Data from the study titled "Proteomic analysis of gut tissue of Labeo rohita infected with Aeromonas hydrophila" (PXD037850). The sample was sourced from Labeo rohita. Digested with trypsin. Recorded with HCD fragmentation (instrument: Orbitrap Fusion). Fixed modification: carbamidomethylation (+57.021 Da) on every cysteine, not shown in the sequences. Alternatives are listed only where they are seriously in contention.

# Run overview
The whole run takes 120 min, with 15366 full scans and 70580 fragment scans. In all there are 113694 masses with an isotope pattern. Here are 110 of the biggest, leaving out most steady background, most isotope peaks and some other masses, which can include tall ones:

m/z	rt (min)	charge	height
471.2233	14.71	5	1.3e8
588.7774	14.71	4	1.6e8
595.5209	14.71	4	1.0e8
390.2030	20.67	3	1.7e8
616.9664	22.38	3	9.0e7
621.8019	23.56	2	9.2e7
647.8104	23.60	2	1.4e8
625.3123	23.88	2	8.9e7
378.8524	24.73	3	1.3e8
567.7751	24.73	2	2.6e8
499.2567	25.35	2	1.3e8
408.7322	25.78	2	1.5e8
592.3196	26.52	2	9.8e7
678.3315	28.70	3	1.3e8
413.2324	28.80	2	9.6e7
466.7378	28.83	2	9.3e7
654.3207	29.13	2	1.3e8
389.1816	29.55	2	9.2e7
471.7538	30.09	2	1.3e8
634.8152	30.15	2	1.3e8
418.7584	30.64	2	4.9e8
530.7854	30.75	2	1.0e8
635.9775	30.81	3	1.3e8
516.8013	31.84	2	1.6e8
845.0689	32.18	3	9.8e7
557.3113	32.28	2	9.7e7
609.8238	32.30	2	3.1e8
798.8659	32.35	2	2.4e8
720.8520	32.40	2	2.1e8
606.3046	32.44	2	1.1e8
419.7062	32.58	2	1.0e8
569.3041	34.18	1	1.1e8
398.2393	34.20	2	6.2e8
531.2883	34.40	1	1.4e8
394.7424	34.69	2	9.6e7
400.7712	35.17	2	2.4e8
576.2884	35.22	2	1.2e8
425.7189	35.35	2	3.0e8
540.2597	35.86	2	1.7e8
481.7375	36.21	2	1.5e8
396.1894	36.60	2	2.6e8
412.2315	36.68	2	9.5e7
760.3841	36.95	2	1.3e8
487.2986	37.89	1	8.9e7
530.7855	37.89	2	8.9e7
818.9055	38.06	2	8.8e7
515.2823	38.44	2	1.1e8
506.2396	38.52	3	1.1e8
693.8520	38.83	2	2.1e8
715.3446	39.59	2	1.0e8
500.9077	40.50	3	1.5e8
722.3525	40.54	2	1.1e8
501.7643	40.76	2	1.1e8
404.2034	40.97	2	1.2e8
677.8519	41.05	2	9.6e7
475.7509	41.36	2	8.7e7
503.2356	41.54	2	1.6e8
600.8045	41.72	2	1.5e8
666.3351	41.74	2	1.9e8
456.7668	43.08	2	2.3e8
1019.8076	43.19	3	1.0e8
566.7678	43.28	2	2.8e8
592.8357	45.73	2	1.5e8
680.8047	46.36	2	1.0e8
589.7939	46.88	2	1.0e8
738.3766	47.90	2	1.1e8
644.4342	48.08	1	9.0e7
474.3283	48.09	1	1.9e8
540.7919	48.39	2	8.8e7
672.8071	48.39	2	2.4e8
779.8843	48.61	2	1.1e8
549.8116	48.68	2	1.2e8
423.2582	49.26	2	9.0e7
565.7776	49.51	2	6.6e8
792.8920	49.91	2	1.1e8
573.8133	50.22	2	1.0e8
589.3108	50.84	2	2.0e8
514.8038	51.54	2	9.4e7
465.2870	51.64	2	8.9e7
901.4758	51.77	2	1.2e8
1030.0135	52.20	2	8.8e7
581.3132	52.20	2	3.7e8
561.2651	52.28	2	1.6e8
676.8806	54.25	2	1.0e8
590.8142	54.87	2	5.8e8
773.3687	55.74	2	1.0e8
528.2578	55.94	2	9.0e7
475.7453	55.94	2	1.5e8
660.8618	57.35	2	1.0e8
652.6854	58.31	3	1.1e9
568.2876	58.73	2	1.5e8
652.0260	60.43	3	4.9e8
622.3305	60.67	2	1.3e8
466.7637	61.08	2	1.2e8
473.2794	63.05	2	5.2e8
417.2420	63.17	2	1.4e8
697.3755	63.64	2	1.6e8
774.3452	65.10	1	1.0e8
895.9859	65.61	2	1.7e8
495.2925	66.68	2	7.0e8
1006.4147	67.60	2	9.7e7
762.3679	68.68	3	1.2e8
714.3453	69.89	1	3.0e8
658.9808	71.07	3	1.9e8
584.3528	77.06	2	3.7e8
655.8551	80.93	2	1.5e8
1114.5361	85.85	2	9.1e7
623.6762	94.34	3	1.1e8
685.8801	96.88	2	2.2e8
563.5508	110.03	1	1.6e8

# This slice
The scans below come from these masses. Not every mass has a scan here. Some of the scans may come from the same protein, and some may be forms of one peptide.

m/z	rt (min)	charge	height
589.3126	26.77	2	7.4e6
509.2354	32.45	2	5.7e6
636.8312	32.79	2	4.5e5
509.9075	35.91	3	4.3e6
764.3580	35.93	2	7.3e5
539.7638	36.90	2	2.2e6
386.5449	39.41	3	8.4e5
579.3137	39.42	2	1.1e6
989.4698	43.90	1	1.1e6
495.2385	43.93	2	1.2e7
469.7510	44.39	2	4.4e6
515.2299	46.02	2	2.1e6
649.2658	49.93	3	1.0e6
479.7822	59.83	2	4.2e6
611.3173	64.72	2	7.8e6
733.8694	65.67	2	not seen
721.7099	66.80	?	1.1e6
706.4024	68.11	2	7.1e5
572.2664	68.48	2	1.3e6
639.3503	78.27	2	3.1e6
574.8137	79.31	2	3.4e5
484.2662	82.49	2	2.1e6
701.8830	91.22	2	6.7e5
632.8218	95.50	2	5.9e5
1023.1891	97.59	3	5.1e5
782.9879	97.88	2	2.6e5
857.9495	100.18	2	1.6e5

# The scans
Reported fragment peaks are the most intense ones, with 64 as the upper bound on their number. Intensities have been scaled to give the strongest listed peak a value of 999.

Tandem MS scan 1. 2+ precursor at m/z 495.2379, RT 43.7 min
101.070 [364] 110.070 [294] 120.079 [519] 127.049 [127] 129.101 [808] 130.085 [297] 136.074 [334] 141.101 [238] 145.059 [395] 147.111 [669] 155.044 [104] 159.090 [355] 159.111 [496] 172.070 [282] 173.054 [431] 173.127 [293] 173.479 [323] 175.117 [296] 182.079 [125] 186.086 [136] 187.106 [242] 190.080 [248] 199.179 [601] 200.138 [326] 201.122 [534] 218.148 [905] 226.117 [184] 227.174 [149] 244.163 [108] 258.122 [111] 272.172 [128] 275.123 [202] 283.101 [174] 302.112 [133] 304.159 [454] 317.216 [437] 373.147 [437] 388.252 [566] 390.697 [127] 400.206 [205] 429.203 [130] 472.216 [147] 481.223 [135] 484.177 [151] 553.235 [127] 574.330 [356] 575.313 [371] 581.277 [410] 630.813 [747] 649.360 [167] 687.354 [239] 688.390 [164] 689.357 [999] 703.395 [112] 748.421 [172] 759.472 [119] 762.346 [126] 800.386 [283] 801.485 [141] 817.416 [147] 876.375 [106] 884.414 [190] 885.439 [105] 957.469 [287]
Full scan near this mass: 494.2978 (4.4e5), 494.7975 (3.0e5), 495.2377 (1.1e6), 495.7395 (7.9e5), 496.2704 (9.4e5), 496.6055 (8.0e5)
Identified fragments:
101.070  imm Q
129.101  y1-H2O
130.085  y1-NH3
145.059  a2
147.111  y1
155.044  b2-H2O
159.090  imm W
173.054  b2
200.138  y2-H2O
201.122  y2-NH3
218.148  y2
283.101  b3-H2O
317.216  y3
373.147  DWA internal
388.252  y4
400.206  y7-H2O++
429.203  y8-NH3++
472.216  DWAV internal
574.330  y5
689.357  y6
800.386  y7-NH3
817.416  y7
Best match: DGQDWAVAK
Estimated probability: 0.99

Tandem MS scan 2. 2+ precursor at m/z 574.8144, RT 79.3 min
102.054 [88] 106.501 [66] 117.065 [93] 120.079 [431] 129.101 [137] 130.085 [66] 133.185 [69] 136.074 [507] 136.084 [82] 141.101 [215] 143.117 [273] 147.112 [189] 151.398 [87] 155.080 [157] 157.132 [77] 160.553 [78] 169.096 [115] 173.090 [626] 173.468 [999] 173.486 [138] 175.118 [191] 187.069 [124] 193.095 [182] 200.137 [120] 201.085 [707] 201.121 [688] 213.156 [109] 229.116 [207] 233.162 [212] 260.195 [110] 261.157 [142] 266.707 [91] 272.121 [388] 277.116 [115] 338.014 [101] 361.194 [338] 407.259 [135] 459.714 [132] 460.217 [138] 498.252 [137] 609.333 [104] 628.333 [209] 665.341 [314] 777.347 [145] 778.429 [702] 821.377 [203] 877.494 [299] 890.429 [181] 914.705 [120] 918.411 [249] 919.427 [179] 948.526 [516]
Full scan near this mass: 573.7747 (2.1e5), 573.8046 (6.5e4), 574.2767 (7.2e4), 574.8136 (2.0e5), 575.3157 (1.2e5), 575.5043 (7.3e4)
Identified fragments:
102.054  imm E
120.079  imm F
129.101  y1-H2O
130.085  y1-NH3
147.112  y1
173.090  a2
201.085  b2
260.195  y2
272.121  b3
407.259  y3
665.341  y5
778.429  y6
877.494  y7
948.526  y8
Best match: AEAVLEEFLK
Estimated probability: 0.99

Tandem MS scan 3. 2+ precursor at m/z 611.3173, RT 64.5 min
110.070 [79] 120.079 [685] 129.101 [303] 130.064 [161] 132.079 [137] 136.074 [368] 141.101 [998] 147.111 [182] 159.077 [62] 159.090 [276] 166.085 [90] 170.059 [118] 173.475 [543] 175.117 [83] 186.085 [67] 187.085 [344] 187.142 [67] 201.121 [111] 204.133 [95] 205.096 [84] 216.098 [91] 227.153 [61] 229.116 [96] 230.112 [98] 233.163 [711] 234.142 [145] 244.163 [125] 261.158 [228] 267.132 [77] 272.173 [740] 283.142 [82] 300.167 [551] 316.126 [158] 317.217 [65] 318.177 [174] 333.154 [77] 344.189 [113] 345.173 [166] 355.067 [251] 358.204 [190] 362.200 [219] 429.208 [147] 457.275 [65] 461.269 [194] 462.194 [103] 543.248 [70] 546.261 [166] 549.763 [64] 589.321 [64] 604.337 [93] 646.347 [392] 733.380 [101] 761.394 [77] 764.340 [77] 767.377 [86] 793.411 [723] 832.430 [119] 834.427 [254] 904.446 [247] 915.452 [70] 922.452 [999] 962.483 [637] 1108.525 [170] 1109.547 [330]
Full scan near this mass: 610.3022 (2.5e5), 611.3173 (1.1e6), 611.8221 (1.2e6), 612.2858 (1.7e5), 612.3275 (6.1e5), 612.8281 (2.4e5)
Identified fragments:
120.079  imm F
129.101  y1-H2O
147.111  y1
159.090  imm W
186.085  GQ internal
205.096  FG internal
216.098  QS internal
234.142  y2
272.173  a2
300.167  b2
316.126  WE internal
333.154  FGQ internal
344.189  y3-H2O
345.173  y3-NH3
362.200  y3
429.208  b3
461.269  y4
462.194  EFGQ internal
546.261  y9-NH3++
589.321  y5
646.347  y6
793.411  y7
904.446  y8-H2O
922.452  y8
1108.525  y9
Best match: LWEFGQVQSK
Estimated probability: 0.99
Likely co-fragmented peptide: IFGATEFVNPK (2+, m/z 611.83): y2 244.163, b2 261.158, b3 318.177, y3 358.204, y4 457.275, y5 604.337, y6 733.380, y7 834.427, y9 962.483, y10 1109.547

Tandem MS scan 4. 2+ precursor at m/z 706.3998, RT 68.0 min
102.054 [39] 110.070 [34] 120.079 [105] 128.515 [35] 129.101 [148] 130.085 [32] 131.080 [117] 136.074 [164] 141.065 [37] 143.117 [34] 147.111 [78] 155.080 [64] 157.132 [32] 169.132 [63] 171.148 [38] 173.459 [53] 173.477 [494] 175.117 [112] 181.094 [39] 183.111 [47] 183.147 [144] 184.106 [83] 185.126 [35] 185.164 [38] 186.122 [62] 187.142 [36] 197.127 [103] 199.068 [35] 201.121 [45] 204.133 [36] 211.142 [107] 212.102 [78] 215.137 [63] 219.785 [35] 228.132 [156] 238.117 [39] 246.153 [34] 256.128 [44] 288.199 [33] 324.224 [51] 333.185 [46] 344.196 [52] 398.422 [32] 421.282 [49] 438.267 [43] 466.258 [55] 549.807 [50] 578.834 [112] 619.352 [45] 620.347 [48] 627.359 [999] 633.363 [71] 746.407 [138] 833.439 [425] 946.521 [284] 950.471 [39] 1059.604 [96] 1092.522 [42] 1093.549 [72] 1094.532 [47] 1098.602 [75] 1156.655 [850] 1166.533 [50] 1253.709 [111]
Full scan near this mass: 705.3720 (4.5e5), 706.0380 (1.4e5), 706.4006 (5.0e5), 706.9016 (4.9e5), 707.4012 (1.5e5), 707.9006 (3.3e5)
Identified fragments:
131.080  a2
141.065  b2-H2O
175.117  y1
183.111  LS-H2O internal
183.147  PL-CO internal
201.121  LS internal
211.142  PL internal
228.132  a3
238.117  b3-H2O
246.153  y2
256.128  b3
324.224  PLL internal
333.185  y3
438.267  a5
466.258  b5
578.834  y12++
627.359  y13++
746.407  y8
833.439  y9
946.521  y10
1059.604  y11
1156.655  y12
1253.709  y13
Best match: GTPPLLSGSLGVSAR
Estimated probability: 0.99

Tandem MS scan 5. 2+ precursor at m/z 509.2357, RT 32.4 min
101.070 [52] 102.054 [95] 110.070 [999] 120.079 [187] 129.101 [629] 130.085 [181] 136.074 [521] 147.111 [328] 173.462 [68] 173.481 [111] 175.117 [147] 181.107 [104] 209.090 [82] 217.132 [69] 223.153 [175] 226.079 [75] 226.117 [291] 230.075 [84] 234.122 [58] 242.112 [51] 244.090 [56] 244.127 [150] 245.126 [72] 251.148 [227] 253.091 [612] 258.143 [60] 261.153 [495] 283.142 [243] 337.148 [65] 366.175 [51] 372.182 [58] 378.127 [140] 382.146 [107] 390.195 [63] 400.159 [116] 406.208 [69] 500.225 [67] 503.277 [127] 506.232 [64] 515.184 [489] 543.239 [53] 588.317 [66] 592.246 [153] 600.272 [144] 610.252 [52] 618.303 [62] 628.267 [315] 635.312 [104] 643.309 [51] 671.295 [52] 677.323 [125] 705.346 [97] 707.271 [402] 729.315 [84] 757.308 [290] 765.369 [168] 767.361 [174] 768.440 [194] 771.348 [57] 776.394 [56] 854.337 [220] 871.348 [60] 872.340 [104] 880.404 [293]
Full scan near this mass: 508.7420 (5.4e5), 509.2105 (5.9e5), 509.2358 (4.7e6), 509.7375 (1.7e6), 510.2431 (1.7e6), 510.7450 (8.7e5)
Identified fragments:
102.054  imm E
110.070  imm H
120.079  imm F
129.101  y1-H2O
130.085  y1-NH3
147.111  y1
226.079  EN-H2O internal
244.090  EN internal
244.127  y2-NH3
253.091  b2
261.153  y2
372.182  y3-H2O
378.127  DFD internal
382.146  b3-H2O
390.195  y3
400.159  b3
500.225  parent-H2O++
503.277  y4
515.184  b4
600.272  a5
610.252  b5-H2O
618.303  y5
628.267  b5
729.315  a6
757.308  b6
765.369  y6
871.348  b7
880.404  y7
Best match: HDFDLENK
Estimated probability: 0.99

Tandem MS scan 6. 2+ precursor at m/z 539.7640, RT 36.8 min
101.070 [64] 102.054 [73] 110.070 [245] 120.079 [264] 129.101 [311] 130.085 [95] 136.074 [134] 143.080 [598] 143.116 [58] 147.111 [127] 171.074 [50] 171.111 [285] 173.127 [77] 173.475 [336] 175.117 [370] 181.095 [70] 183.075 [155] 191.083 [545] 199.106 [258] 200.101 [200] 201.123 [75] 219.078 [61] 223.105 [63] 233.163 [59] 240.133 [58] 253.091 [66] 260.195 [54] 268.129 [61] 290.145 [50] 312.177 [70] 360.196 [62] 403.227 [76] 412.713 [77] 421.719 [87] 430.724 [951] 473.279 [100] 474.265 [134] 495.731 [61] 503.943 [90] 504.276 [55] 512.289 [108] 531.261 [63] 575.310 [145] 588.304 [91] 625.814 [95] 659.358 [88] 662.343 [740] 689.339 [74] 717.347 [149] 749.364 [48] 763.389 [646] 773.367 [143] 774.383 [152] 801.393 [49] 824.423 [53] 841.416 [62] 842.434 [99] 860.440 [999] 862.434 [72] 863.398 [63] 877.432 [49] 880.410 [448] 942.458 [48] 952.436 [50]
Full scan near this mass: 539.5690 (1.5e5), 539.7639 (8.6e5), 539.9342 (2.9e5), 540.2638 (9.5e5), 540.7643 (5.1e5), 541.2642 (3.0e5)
Identified fragments:
171.111  PT-CO internal
175.117  y1
181.095  PT-H2O internal
191.083  a2
199.106  PT internal
219.078  b2
290.145  y2
403.227  y3
421.719  y8-H2O++
430.724  y8++
474.265  y4
575.310  y5
662.343  y6
763.389  y7
842.434  y8-H2O
860.440  y8
Best match: SMPTSTAIDR
Estimated probability: 0.99

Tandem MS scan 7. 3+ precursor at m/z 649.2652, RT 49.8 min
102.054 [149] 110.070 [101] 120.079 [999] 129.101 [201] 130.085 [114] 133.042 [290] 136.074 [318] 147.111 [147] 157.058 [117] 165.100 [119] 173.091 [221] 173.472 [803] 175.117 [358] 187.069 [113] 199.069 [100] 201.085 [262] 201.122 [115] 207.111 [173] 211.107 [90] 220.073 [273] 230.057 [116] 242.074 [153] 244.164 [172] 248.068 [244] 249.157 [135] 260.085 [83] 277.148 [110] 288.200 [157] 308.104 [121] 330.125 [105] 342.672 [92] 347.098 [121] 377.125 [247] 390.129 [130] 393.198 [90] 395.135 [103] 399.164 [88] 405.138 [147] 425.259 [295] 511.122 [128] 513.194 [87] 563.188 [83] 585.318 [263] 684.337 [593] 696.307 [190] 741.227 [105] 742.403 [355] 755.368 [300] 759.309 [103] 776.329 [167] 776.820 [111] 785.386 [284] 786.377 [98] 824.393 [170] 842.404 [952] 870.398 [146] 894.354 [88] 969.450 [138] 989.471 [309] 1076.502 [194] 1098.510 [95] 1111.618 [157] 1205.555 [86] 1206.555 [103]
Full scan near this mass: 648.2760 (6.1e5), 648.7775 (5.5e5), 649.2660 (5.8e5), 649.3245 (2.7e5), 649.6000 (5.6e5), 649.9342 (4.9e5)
Identified fragments:
102.054  imm E
110.070  imm H
120.079  imm F
133.042  a1
175.117  y1
187.069  GE internal
220.073  a2
230.057  b2-H2O
242.074  GSD-H2O internal
248.068  b2
260.085  GSD internal
288.200  y2
308.104  FC internal
342.672  y6++
347.098  CGE internal
377.125  b3-H2O
393.198  y7++
395.135  b3
425.259  y3
684.337  y6
696.307  y13++
741.227  b6
776.329  y14++
785.386  y7
824.393  y8-H2O
842.404  y8
989.471  y9
1076.502  y10
1205.555  y11
1206.555  y11 isotope
Best match: CSFCGEESFGTGSDHIR
Estimated probability: 0.99

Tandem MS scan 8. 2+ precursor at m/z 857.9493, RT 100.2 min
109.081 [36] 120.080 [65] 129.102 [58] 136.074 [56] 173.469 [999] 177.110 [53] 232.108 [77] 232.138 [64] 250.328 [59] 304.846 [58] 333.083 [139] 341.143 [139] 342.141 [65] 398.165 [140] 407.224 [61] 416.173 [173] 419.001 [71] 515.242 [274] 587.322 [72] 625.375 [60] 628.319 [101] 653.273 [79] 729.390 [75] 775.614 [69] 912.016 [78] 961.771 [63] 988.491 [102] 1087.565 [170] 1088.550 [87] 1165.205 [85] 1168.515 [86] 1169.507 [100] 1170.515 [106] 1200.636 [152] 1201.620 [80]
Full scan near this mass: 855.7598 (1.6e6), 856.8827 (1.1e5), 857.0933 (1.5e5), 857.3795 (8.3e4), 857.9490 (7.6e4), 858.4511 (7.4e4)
Identified fragments:
232.138  y2
398.165  b4-H2O
416.173  b4
515.242  b5
587.322  y6
628.319  b6
729.390  y8
988.491  y10
1087.565  y11
1200.636  y12
Best match: [Carbamyl]-AATEVIVQMAAANGIGR
Estimated probability: 0.35

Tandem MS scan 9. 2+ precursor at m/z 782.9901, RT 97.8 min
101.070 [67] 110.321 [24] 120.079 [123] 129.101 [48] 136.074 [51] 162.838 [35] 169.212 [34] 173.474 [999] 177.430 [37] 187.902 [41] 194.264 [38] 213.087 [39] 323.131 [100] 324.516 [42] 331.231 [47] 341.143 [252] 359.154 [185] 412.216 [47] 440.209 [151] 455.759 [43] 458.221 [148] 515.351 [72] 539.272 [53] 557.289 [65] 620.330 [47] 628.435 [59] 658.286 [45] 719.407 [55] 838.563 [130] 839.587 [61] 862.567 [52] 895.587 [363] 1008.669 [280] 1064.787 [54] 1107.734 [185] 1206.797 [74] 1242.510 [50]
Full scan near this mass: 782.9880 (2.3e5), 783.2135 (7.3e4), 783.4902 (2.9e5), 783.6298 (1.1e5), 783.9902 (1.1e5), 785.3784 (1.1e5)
Identified fragments:
101.070  imm Q
129.101  y1-H2O
213.087  b2-H2O
331.231  y3
341.143  b3-H2O
359.154  b3
440.209  b4-H2O
458.221  b4
515.351  y5
539.272  b5-H2O
557.289  b5
628.435  y6
838.563  y8
895.587  y9
1008.669  y10
1107.734  y11
1206.797  y12
Best match: ETQVVLGPLIAIALK
Estimated probability: 0.99

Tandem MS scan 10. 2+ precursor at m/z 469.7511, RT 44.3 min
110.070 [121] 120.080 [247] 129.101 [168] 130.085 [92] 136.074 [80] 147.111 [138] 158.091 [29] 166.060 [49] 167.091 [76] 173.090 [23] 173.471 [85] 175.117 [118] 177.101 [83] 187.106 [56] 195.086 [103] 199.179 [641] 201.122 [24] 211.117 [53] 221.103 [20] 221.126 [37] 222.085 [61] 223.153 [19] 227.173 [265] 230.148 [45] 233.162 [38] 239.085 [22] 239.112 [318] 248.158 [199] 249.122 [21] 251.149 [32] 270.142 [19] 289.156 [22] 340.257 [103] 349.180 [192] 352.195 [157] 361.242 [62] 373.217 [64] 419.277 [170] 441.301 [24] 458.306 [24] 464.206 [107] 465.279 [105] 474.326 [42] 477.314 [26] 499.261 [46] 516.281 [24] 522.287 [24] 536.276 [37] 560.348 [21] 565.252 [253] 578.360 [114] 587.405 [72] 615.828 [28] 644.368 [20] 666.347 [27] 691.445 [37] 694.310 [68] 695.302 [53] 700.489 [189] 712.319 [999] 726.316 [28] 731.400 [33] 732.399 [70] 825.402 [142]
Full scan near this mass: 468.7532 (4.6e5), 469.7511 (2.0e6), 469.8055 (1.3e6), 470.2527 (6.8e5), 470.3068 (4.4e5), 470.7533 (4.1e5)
Identified fragments:
120.080  imm F
158.091  y1-NH3
175.117  y1
199.179  a2
221.126  FT-CO internal
227.173  b2
249.122  FT internal
349.180  y3
464.206  y4
565.252  y5
694.310  y6-H2O
712.319  y6
825.402  y7
Best match: IIFTDSSR
Estimated probability: 0.99
Likely co-fragmented peptide: THLLLITK (2+, m/z 469.81): y1 147.111, b2 239.112, y2 248.158, b3 352.195, y3 361.242, b4 465.279, y4 474.326, b5 578.360, y5 587.405, b6 691.445, y6 700.489

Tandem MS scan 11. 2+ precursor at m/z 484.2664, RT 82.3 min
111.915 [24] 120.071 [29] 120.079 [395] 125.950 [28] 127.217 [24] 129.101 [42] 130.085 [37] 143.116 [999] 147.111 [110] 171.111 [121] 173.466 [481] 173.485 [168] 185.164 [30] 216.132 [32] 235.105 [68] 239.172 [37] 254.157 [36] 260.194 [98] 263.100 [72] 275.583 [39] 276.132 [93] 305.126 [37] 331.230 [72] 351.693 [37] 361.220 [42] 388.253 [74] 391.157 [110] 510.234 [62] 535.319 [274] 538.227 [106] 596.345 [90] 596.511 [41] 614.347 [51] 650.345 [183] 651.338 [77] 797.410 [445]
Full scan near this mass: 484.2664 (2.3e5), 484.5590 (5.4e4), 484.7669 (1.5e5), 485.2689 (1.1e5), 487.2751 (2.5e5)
Identified fragments:
120.079  imm F
129.101  y1-H2O
130.085  y1-NH3
143.116  a2
147.111  y1
171.111  b2
235.105  FD-CO internal
260.194  y2
263.100  FD internal
276.132  FGA internal
331.230  y3
388.253  y4
391.157  DFGA internal
535.319  y5
650.345  y6
797.410  y7
Best match: GIFDFGAIK
Estimated probability: 0.99

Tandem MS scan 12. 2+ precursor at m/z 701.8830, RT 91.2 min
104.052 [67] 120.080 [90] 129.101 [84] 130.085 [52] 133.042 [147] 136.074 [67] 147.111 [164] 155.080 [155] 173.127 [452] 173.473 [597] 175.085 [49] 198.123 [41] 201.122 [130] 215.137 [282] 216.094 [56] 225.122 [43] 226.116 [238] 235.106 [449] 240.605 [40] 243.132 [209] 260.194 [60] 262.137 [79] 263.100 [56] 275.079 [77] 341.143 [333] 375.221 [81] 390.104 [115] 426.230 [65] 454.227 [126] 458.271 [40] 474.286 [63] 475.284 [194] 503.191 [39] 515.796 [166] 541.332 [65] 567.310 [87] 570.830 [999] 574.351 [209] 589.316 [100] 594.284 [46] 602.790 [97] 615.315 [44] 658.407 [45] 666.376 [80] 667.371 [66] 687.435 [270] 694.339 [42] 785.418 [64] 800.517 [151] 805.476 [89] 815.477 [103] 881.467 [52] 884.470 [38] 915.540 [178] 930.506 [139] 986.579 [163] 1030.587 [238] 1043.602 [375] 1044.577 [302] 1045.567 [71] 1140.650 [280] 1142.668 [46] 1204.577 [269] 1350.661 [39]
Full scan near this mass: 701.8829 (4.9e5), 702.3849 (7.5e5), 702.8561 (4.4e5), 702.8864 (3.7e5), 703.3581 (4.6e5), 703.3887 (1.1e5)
Identified fragments:
120.080  imm F
129.101  y1-H2O
130.085  y1-NH3
147.111  y1
226.116  PGA internal
235.106  a2
260.194  y2
263.100  b2
341.143  PGAD internal
454.227  PGADI internal
458.271  y8++
475.284  y4
567.310  PGADII internal
570.830  y11++
574.351  y5
687.435  y6
800.517  y7
915.540  y8
986.579  y9
1043.602  y10
1140.650  y11
Best match: DFPGADIIVSQIK
Estimated probability: 0.99

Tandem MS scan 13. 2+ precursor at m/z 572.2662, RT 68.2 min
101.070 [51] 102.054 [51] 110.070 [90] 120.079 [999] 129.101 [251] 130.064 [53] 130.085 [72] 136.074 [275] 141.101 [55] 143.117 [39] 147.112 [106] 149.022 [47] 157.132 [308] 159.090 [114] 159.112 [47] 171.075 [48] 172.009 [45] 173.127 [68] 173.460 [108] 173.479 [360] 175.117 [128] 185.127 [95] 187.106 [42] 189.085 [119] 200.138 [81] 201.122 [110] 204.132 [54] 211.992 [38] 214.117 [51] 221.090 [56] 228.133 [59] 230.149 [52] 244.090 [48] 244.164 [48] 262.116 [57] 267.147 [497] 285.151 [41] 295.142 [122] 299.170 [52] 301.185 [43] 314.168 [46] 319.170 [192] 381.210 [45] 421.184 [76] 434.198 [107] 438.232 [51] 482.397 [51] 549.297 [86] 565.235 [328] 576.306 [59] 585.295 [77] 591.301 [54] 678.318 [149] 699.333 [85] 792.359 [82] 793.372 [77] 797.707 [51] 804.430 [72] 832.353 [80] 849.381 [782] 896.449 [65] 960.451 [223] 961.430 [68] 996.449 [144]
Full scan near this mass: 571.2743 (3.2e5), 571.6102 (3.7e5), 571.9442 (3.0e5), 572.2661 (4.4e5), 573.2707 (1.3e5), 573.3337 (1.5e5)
Identified fragments:
120.079  imm F
175.117  y1
200.138  NL-CO internal
228.133  NL internal
267.147  a2
295.142  b2
319.170  y3
434.198  y4
565.235  y5
678.318  y6
792.359  y7
832.353  y8-NH3
849.381  y8
996.449  y9
Best match: FFGNLMDSGR
Estimated probability: 0.99

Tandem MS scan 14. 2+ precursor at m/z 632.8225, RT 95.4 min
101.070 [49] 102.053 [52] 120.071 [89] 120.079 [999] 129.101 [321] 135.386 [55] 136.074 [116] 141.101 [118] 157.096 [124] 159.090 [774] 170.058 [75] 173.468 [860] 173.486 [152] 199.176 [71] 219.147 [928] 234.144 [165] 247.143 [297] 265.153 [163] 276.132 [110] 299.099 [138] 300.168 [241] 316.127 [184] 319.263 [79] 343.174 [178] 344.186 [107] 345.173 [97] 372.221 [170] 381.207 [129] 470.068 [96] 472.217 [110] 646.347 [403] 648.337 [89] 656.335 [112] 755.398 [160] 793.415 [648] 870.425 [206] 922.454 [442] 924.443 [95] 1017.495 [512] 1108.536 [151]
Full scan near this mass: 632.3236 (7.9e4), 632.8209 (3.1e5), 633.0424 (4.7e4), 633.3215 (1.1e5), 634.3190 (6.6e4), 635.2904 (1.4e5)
Compared with scan 3, this peptide measures about 43.01 Da heavier. Shared peaks include scan 3's y2, y6, y7, y8 and y9. Shifted by that mass: scan 3's b2 to 343.174, b3 to 472.217.
Identified fragments:
101.070  imm Q
102.053  imm E
120.079  imm F
129.101  a1
157.096  b1
159.090  imm W
234.144  y2
316.127  WE internal
343.174  b2
344.186  y3-H2O
345.173  y3-NH3
472.217  b3
646.347  y6
793.415  y7
922.454  y8
1108.536  y9
Best match: [Carbamyl]-LWEFGQVQSK
Estimated probability: 0.85

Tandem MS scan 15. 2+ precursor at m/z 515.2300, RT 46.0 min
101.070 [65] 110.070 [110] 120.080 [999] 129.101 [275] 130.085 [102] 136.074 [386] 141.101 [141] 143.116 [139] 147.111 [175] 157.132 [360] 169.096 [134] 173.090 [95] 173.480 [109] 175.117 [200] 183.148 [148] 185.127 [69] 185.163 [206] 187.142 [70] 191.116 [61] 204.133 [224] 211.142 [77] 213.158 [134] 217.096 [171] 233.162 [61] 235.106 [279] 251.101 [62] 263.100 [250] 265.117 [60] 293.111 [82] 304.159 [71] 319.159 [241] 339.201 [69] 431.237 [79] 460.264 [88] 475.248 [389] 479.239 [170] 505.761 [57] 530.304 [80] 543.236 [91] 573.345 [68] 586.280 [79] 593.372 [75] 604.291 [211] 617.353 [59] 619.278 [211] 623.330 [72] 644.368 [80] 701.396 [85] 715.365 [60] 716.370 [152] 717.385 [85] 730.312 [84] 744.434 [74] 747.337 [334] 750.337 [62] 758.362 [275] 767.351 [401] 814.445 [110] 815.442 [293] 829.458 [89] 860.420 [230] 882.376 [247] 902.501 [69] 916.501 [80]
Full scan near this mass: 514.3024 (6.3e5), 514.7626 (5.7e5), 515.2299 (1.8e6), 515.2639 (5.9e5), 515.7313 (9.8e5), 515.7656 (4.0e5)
Identified fragments:
120.080  imm F
129.101  y1-H2O
130.085  y1-NH3
136.074  imm Y
147.111  y1
204.133  y2
235.106  a2
263.100  b2
319.159  y3
475.248  y5
586.280  y6-H2O
604.291  y6
767.351  y7
882.376  y8
Best match: FDYEGVDGK
Estimated probability: 0.99

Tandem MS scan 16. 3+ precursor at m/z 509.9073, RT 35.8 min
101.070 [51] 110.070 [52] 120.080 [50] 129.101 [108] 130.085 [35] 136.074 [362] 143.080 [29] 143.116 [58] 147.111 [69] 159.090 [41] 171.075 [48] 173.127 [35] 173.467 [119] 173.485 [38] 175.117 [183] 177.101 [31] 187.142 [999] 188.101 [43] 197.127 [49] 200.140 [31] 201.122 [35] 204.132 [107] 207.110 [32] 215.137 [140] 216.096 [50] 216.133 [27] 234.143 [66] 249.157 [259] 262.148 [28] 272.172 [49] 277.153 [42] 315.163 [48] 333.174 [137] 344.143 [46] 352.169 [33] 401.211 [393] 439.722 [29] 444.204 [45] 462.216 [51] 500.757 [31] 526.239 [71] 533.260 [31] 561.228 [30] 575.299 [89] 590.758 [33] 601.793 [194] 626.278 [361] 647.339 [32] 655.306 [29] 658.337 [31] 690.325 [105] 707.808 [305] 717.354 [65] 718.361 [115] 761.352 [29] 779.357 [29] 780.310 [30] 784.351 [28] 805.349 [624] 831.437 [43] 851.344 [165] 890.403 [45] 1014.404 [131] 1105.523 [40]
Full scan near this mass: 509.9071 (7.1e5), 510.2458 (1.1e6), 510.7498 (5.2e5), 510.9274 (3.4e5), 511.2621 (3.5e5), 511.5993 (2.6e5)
Identified fragments:
136.074  imm Y
175.117  y1
249.157  a2
277.153  b2
401.211  y3
526.239  y8++
590.758  y9++
626.278  y10++
655.306  y5-NH3
707.808  y11++
784.351  y6-NH3
Best match: IYAESYERDPER
Estimated probability: 0.99

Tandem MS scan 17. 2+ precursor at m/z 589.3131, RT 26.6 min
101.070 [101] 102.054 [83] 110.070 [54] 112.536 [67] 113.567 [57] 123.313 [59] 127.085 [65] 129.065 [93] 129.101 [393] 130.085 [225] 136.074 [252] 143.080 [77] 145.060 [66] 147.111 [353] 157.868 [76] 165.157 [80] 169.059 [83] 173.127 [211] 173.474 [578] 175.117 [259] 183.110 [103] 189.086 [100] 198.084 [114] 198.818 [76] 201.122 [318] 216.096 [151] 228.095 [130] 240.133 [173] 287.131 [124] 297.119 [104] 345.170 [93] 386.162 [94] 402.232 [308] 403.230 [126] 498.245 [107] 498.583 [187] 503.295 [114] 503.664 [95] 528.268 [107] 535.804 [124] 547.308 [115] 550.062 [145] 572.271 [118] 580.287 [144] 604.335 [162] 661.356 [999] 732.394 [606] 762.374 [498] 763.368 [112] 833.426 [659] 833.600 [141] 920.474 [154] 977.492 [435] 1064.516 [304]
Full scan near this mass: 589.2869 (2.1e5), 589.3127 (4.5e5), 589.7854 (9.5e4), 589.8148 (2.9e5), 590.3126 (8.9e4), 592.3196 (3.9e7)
Identified fragments:
173.127  a2
175.117  y1
183.110  b2-H2O
198.084  GTG-H2O internal
201.122  b2
216.096  GTG internal
240.133  b3-H2O
287.131  AGTG internal
345.170  b4
604.335  y6
661.356  y7
732.394  y8
920.474  y10
977.492  y11
1064.516  y12
Best match: LSGSTAGTGATVR
Estimated probability: 0.99

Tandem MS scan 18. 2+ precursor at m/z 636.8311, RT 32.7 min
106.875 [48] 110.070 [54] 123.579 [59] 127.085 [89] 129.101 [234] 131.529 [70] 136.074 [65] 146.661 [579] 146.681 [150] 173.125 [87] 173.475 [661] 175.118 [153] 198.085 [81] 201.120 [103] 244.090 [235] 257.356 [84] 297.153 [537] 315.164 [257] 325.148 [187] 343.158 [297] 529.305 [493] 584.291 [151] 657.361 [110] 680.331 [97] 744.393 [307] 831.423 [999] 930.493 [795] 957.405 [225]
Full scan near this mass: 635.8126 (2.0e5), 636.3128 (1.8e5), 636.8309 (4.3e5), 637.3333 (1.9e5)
Identified fragments:
175.118  y1
244.090  b3
315.164  a4
325.148  b4-H2O
343.158  b4
529.305  y5
657.361  y6
744.393  y7
831.423  y8
930.493  y9
Best match: EGGVVSSQPSAVR
Estimated probability: 0.99

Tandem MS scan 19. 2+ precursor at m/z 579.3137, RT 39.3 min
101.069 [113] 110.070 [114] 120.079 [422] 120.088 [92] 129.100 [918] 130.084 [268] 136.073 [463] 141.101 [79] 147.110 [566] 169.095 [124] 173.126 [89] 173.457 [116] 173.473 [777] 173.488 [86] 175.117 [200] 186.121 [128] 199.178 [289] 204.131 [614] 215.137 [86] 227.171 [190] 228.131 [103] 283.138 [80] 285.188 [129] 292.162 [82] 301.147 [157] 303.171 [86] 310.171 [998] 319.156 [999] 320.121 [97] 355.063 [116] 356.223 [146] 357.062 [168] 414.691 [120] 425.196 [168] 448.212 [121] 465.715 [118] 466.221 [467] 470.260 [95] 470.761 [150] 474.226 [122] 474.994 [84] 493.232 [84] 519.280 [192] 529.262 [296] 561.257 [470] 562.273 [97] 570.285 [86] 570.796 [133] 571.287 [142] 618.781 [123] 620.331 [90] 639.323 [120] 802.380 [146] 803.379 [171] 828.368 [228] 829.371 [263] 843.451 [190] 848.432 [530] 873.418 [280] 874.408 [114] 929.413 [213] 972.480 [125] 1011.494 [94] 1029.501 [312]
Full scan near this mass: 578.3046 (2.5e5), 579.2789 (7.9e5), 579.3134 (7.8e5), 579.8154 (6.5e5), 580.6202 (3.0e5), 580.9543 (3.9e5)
Identified fragments:
129.100  y1-H2O
130.084  y1-NH3
136.073  imm Y
147.110  y1
169.095  b2-NH3
186.121  b2
228.131  GVA internal
285.188  b3
292.162  y2-H2O
310.171  y2
356.223  b4
425.196  y3
519.280  b5
570.796  parent-NH3++
620.331  b6
639.323  y5
802.380  y6
848.432  b8
873.418  y7
972.480  y8
1011.494  b9
1029.501  y9
Best match: KGVAYTIDYK
Estimated probability: 0.99

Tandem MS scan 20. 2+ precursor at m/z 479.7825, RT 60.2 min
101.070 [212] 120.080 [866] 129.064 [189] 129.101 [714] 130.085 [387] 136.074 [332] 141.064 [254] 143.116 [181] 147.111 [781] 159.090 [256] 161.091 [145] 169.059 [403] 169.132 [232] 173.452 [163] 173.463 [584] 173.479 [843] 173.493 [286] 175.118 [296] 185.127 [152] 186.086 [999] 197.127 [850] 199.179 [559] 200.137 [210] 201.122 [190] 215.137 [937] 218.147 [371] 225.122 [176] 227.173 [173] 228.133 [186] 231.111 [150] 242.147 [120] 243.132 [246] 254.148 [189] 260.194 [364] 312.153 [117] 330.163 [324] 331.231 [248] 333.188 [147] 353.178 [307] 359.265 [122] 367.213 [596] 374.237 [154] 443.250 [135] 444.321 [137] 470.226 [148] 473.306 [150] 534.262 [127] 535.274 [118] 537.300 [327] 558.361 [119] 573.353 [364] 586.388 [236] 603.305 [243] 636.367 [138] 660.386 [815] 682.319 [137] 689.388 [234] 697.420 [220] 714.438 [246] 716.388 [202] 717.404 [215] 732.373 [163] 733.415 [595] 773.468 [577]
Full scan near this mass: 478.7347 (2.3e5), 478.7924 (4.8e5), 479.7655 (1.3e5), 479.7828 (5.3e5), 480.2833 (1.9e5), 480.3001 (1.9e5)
Identified fragments:
129.101  y1-H2O
130.085  y1-NH3
147.111  y1
169.059  b2-NH3
186.086  b2
200.137  y2-H2O
201.122  y2-NH3
218.147  y2
312.153  LSE-H2O internal
330.163  LSE internal
331.231  y3
573.353  y5
660.386  y6
773.468  y7
Best match: ANLSELLAK
Estimated probability: 0.99

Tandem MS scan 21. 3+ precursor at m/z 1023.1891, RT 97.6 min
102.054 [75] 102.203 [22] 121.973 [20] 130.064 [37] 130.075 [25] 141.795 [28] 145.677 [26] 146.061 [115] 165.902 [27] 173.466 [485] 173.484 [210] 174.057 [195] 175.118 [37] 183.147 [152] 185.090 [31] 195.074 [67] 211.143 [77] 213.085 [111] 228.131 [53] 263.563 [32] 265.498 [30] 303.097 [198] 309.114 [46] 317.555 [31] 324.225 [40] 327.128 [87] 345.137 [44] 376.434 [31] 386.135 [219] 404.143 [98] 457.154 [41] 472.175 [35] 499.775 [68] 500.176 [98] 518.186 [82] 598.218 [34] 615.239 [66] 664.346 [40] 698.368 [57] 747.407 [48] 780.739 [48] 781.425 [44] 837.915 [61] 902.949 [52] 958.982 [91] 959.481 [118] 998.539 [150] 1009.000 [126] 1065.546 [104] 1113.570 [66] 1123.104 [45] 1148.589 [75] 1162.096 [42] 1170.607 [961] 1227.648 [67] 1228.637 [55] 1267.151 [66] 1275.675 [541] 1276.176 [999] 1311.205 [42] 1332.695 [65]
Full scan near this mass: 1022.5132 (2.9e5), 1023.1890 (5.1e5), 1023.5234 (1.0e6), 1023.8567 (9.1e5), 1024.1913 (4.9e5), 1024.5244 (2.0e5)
Identified fragments:
102.054  imm E
146.061  a1
174.057  b1
175.118  y1
183.147  PI-CO internal
211.143  PI internal
303.097  b2
324.225  IPI internal
327.128  ETN-H2O internal
345.137  ETN internal
386.135  b3-H2O
404.143  b3
499.775  y9++
500.176  b4-H2O
518.186  b4
598.218  b5-NH3
615.239  b5
998.539  y9
1009.000  y18++
1065.546  y19++
1113.570  y10
1162.096  y21-NH3++
1170.607  y21++
1267.151  y23-NH3++
1275.675  y23++
1276.176  y23++ isotope
1332.695  y24++
Best match: [Acetyl]-METNPIPILTIQTTPFDDQRPGTNGLR
Estimated probability: 0.90

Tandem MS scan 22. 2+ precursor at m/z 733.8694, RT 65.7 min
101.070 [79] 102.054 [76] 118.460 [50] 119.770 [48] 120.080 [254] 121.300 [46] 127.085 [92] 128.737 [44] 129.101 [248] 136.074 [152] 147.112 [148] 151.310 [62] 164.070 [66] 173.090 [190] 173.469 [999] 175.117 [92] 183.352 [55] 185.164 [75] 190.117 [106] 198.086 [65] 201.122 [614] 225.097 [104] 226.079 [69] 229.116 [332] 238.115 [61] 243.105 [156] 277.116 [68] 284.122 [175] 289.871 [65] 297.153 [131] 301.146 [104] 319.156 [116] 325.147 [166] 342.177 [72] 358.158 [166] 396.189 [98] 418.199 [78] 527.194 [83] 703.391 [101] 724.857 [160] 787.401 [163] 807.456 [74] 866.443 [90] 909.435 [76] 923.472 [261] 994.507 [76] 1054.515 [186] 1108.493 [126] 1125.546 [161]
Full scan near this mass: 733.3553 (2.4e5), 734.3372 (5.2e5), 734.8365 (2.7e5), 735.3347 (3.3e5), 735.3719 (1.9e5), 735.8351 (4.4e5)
Identified fragments:
101.070  a1
102.054  imm E
129.101  y1-H2O
136.074  imm Y
147.112  y1
225.097  b2-H2O
226.079  b2-NH3
243.105  b2
325.147  b3-NH3
342.177  b3
396.189  b4-NH3
703.391  y7
724.857  parent-H2O++
866.443  y8
923.472  y9
1054.515  y10
1125.546  y11
Best match: QNVAMGYVEAGLSK
Estimated probability: 0.90

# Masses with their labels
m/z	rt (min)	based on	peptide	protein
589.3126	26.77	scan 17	LSGSTAGTGATVR	Phosphoglucomutase 5 (A0A498MBC1)
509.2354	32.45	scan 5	HDFDLENK	Phosphoglucomutase 5 (A0A498MBC1)
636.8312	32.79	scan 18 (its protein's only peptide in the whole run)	EGGVVSSQPSAVR	Synaptosomal-associated protein (A0A498MMA4) (rests on one peptide)
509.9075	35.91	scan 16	IYAESYERDPER	Phosphoglucomutase 5 (A0A498MBC1)
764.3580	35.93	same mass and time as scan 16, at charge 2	IYAESYERDPER	Phosphoglucomutase 5 (A0A498MBC1)
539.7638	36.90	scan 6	SMPTSTAIDR	Phosphoglucomutase 5 (A0A498MBC1)
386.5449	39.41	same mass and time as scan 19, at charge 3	KGVAYTIDYK	Alpha-kinase 1 (A0A498NF89)
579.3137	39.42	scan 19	KGVAYTIDYK	Alpha-kinase 1 (A0A498NF89)
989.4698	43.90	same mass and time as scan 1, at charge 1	DGQDWAVAK	Alpha-kinase 1 (A0A498NF89)
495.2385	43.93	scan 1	DGQDWAVAK	Alpha-kinase 1 (A0A498NF89)
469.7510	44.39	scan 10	IIFTDSSR	Phosphoglucomutase 5 (A0A498MBC1)
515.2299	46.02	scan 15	FDYEGVDGK	Phosphoglucomutase 5 (A0A498MBC1)
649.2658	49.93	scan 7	CSFCGEESFGTGSDHIR	Phosphoglucomutase 5 (A0A498MBC1)
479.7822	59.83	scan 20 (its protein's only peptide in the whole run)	ANLSELLAK	Cholecystokinin (A0ABQ8LRB7) (rests on one peptide)
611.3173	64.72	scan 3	LWEFGQVQSK	Alpha-kinase 1 (A0A498NF89)
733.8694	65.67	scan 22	QNVAMGYVEAGLSK	aminomethyltransferase (A0ABQ8MFI8)
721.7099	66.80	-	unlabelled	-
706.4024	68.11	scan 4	GTPPLLSGSLGVSAR	Alpha-kinase 1 (A0A498NF89)
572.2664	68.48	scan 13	FFGNLMDSGR	Phosphoglucomutase 5 (A0A498MBC1)
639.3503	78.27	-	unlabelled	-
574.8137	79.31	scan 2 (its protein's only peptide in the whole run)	AEAVLEEFLK	Guanylate-binding protein 1 (A0ABQ8MDX5) (rests on one peptide)
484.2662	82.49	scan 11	GIFDFGAIK	Phosphoglucomutase 5 (A0A498MBC1)
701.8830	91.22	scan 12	DFPGADIIVSQIK	aminomethyltransferase (A0ABQ8MFI8)
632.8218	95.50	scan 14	[Carbamyl]-LWEFGQVQSK	Alpha-kinase 1 (A0A498NF89)
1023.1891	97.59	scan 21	[Acetyl]-METNPIPILTIQTTPFDDQRPGTNGLR	Phosphoglucomutase 5 (A0A498MBC1)
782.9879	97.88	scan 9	ETQVVLGPLIAIALK	Phosphoglucomutase 5 (A0A498MBC1)
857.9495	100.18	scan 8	[Carbamyl]-AATEVIVQMAAANGIGR (only a guess)	Phosphoglucomutase 5 (A0A498MBC1), if the peptide is right

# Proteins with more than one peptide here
- Scans 1, 3, 4, 14 and 19: 4 peptides of Alpha-kinase 1 (ROHU_018253, A0A498NF89). These scans cover residues 973-996, 1008-1017 and 1029-1038 of its 1158 residues.
- Scans 5, 6, 7, 9, 10, 11, 13, 15, 16, 17 and 21: 11 peptides of Phosphoglucomutase 5 (ROHU_026254, A0A498MBC1). These scans cover residues 1-27, 177-184, 205-213, 338-347, 365-391, 432-440, 496-503, 508-532 and 536-550 of its 567 residues. Scan 8 may belong here too.
- Scans 12 and 22: 2 peptides of aminomethyltransferase (H4Q32_007278, A0ABQ8MFI8). These scans cover residues 262-274 and 319-332 of its 829 residues.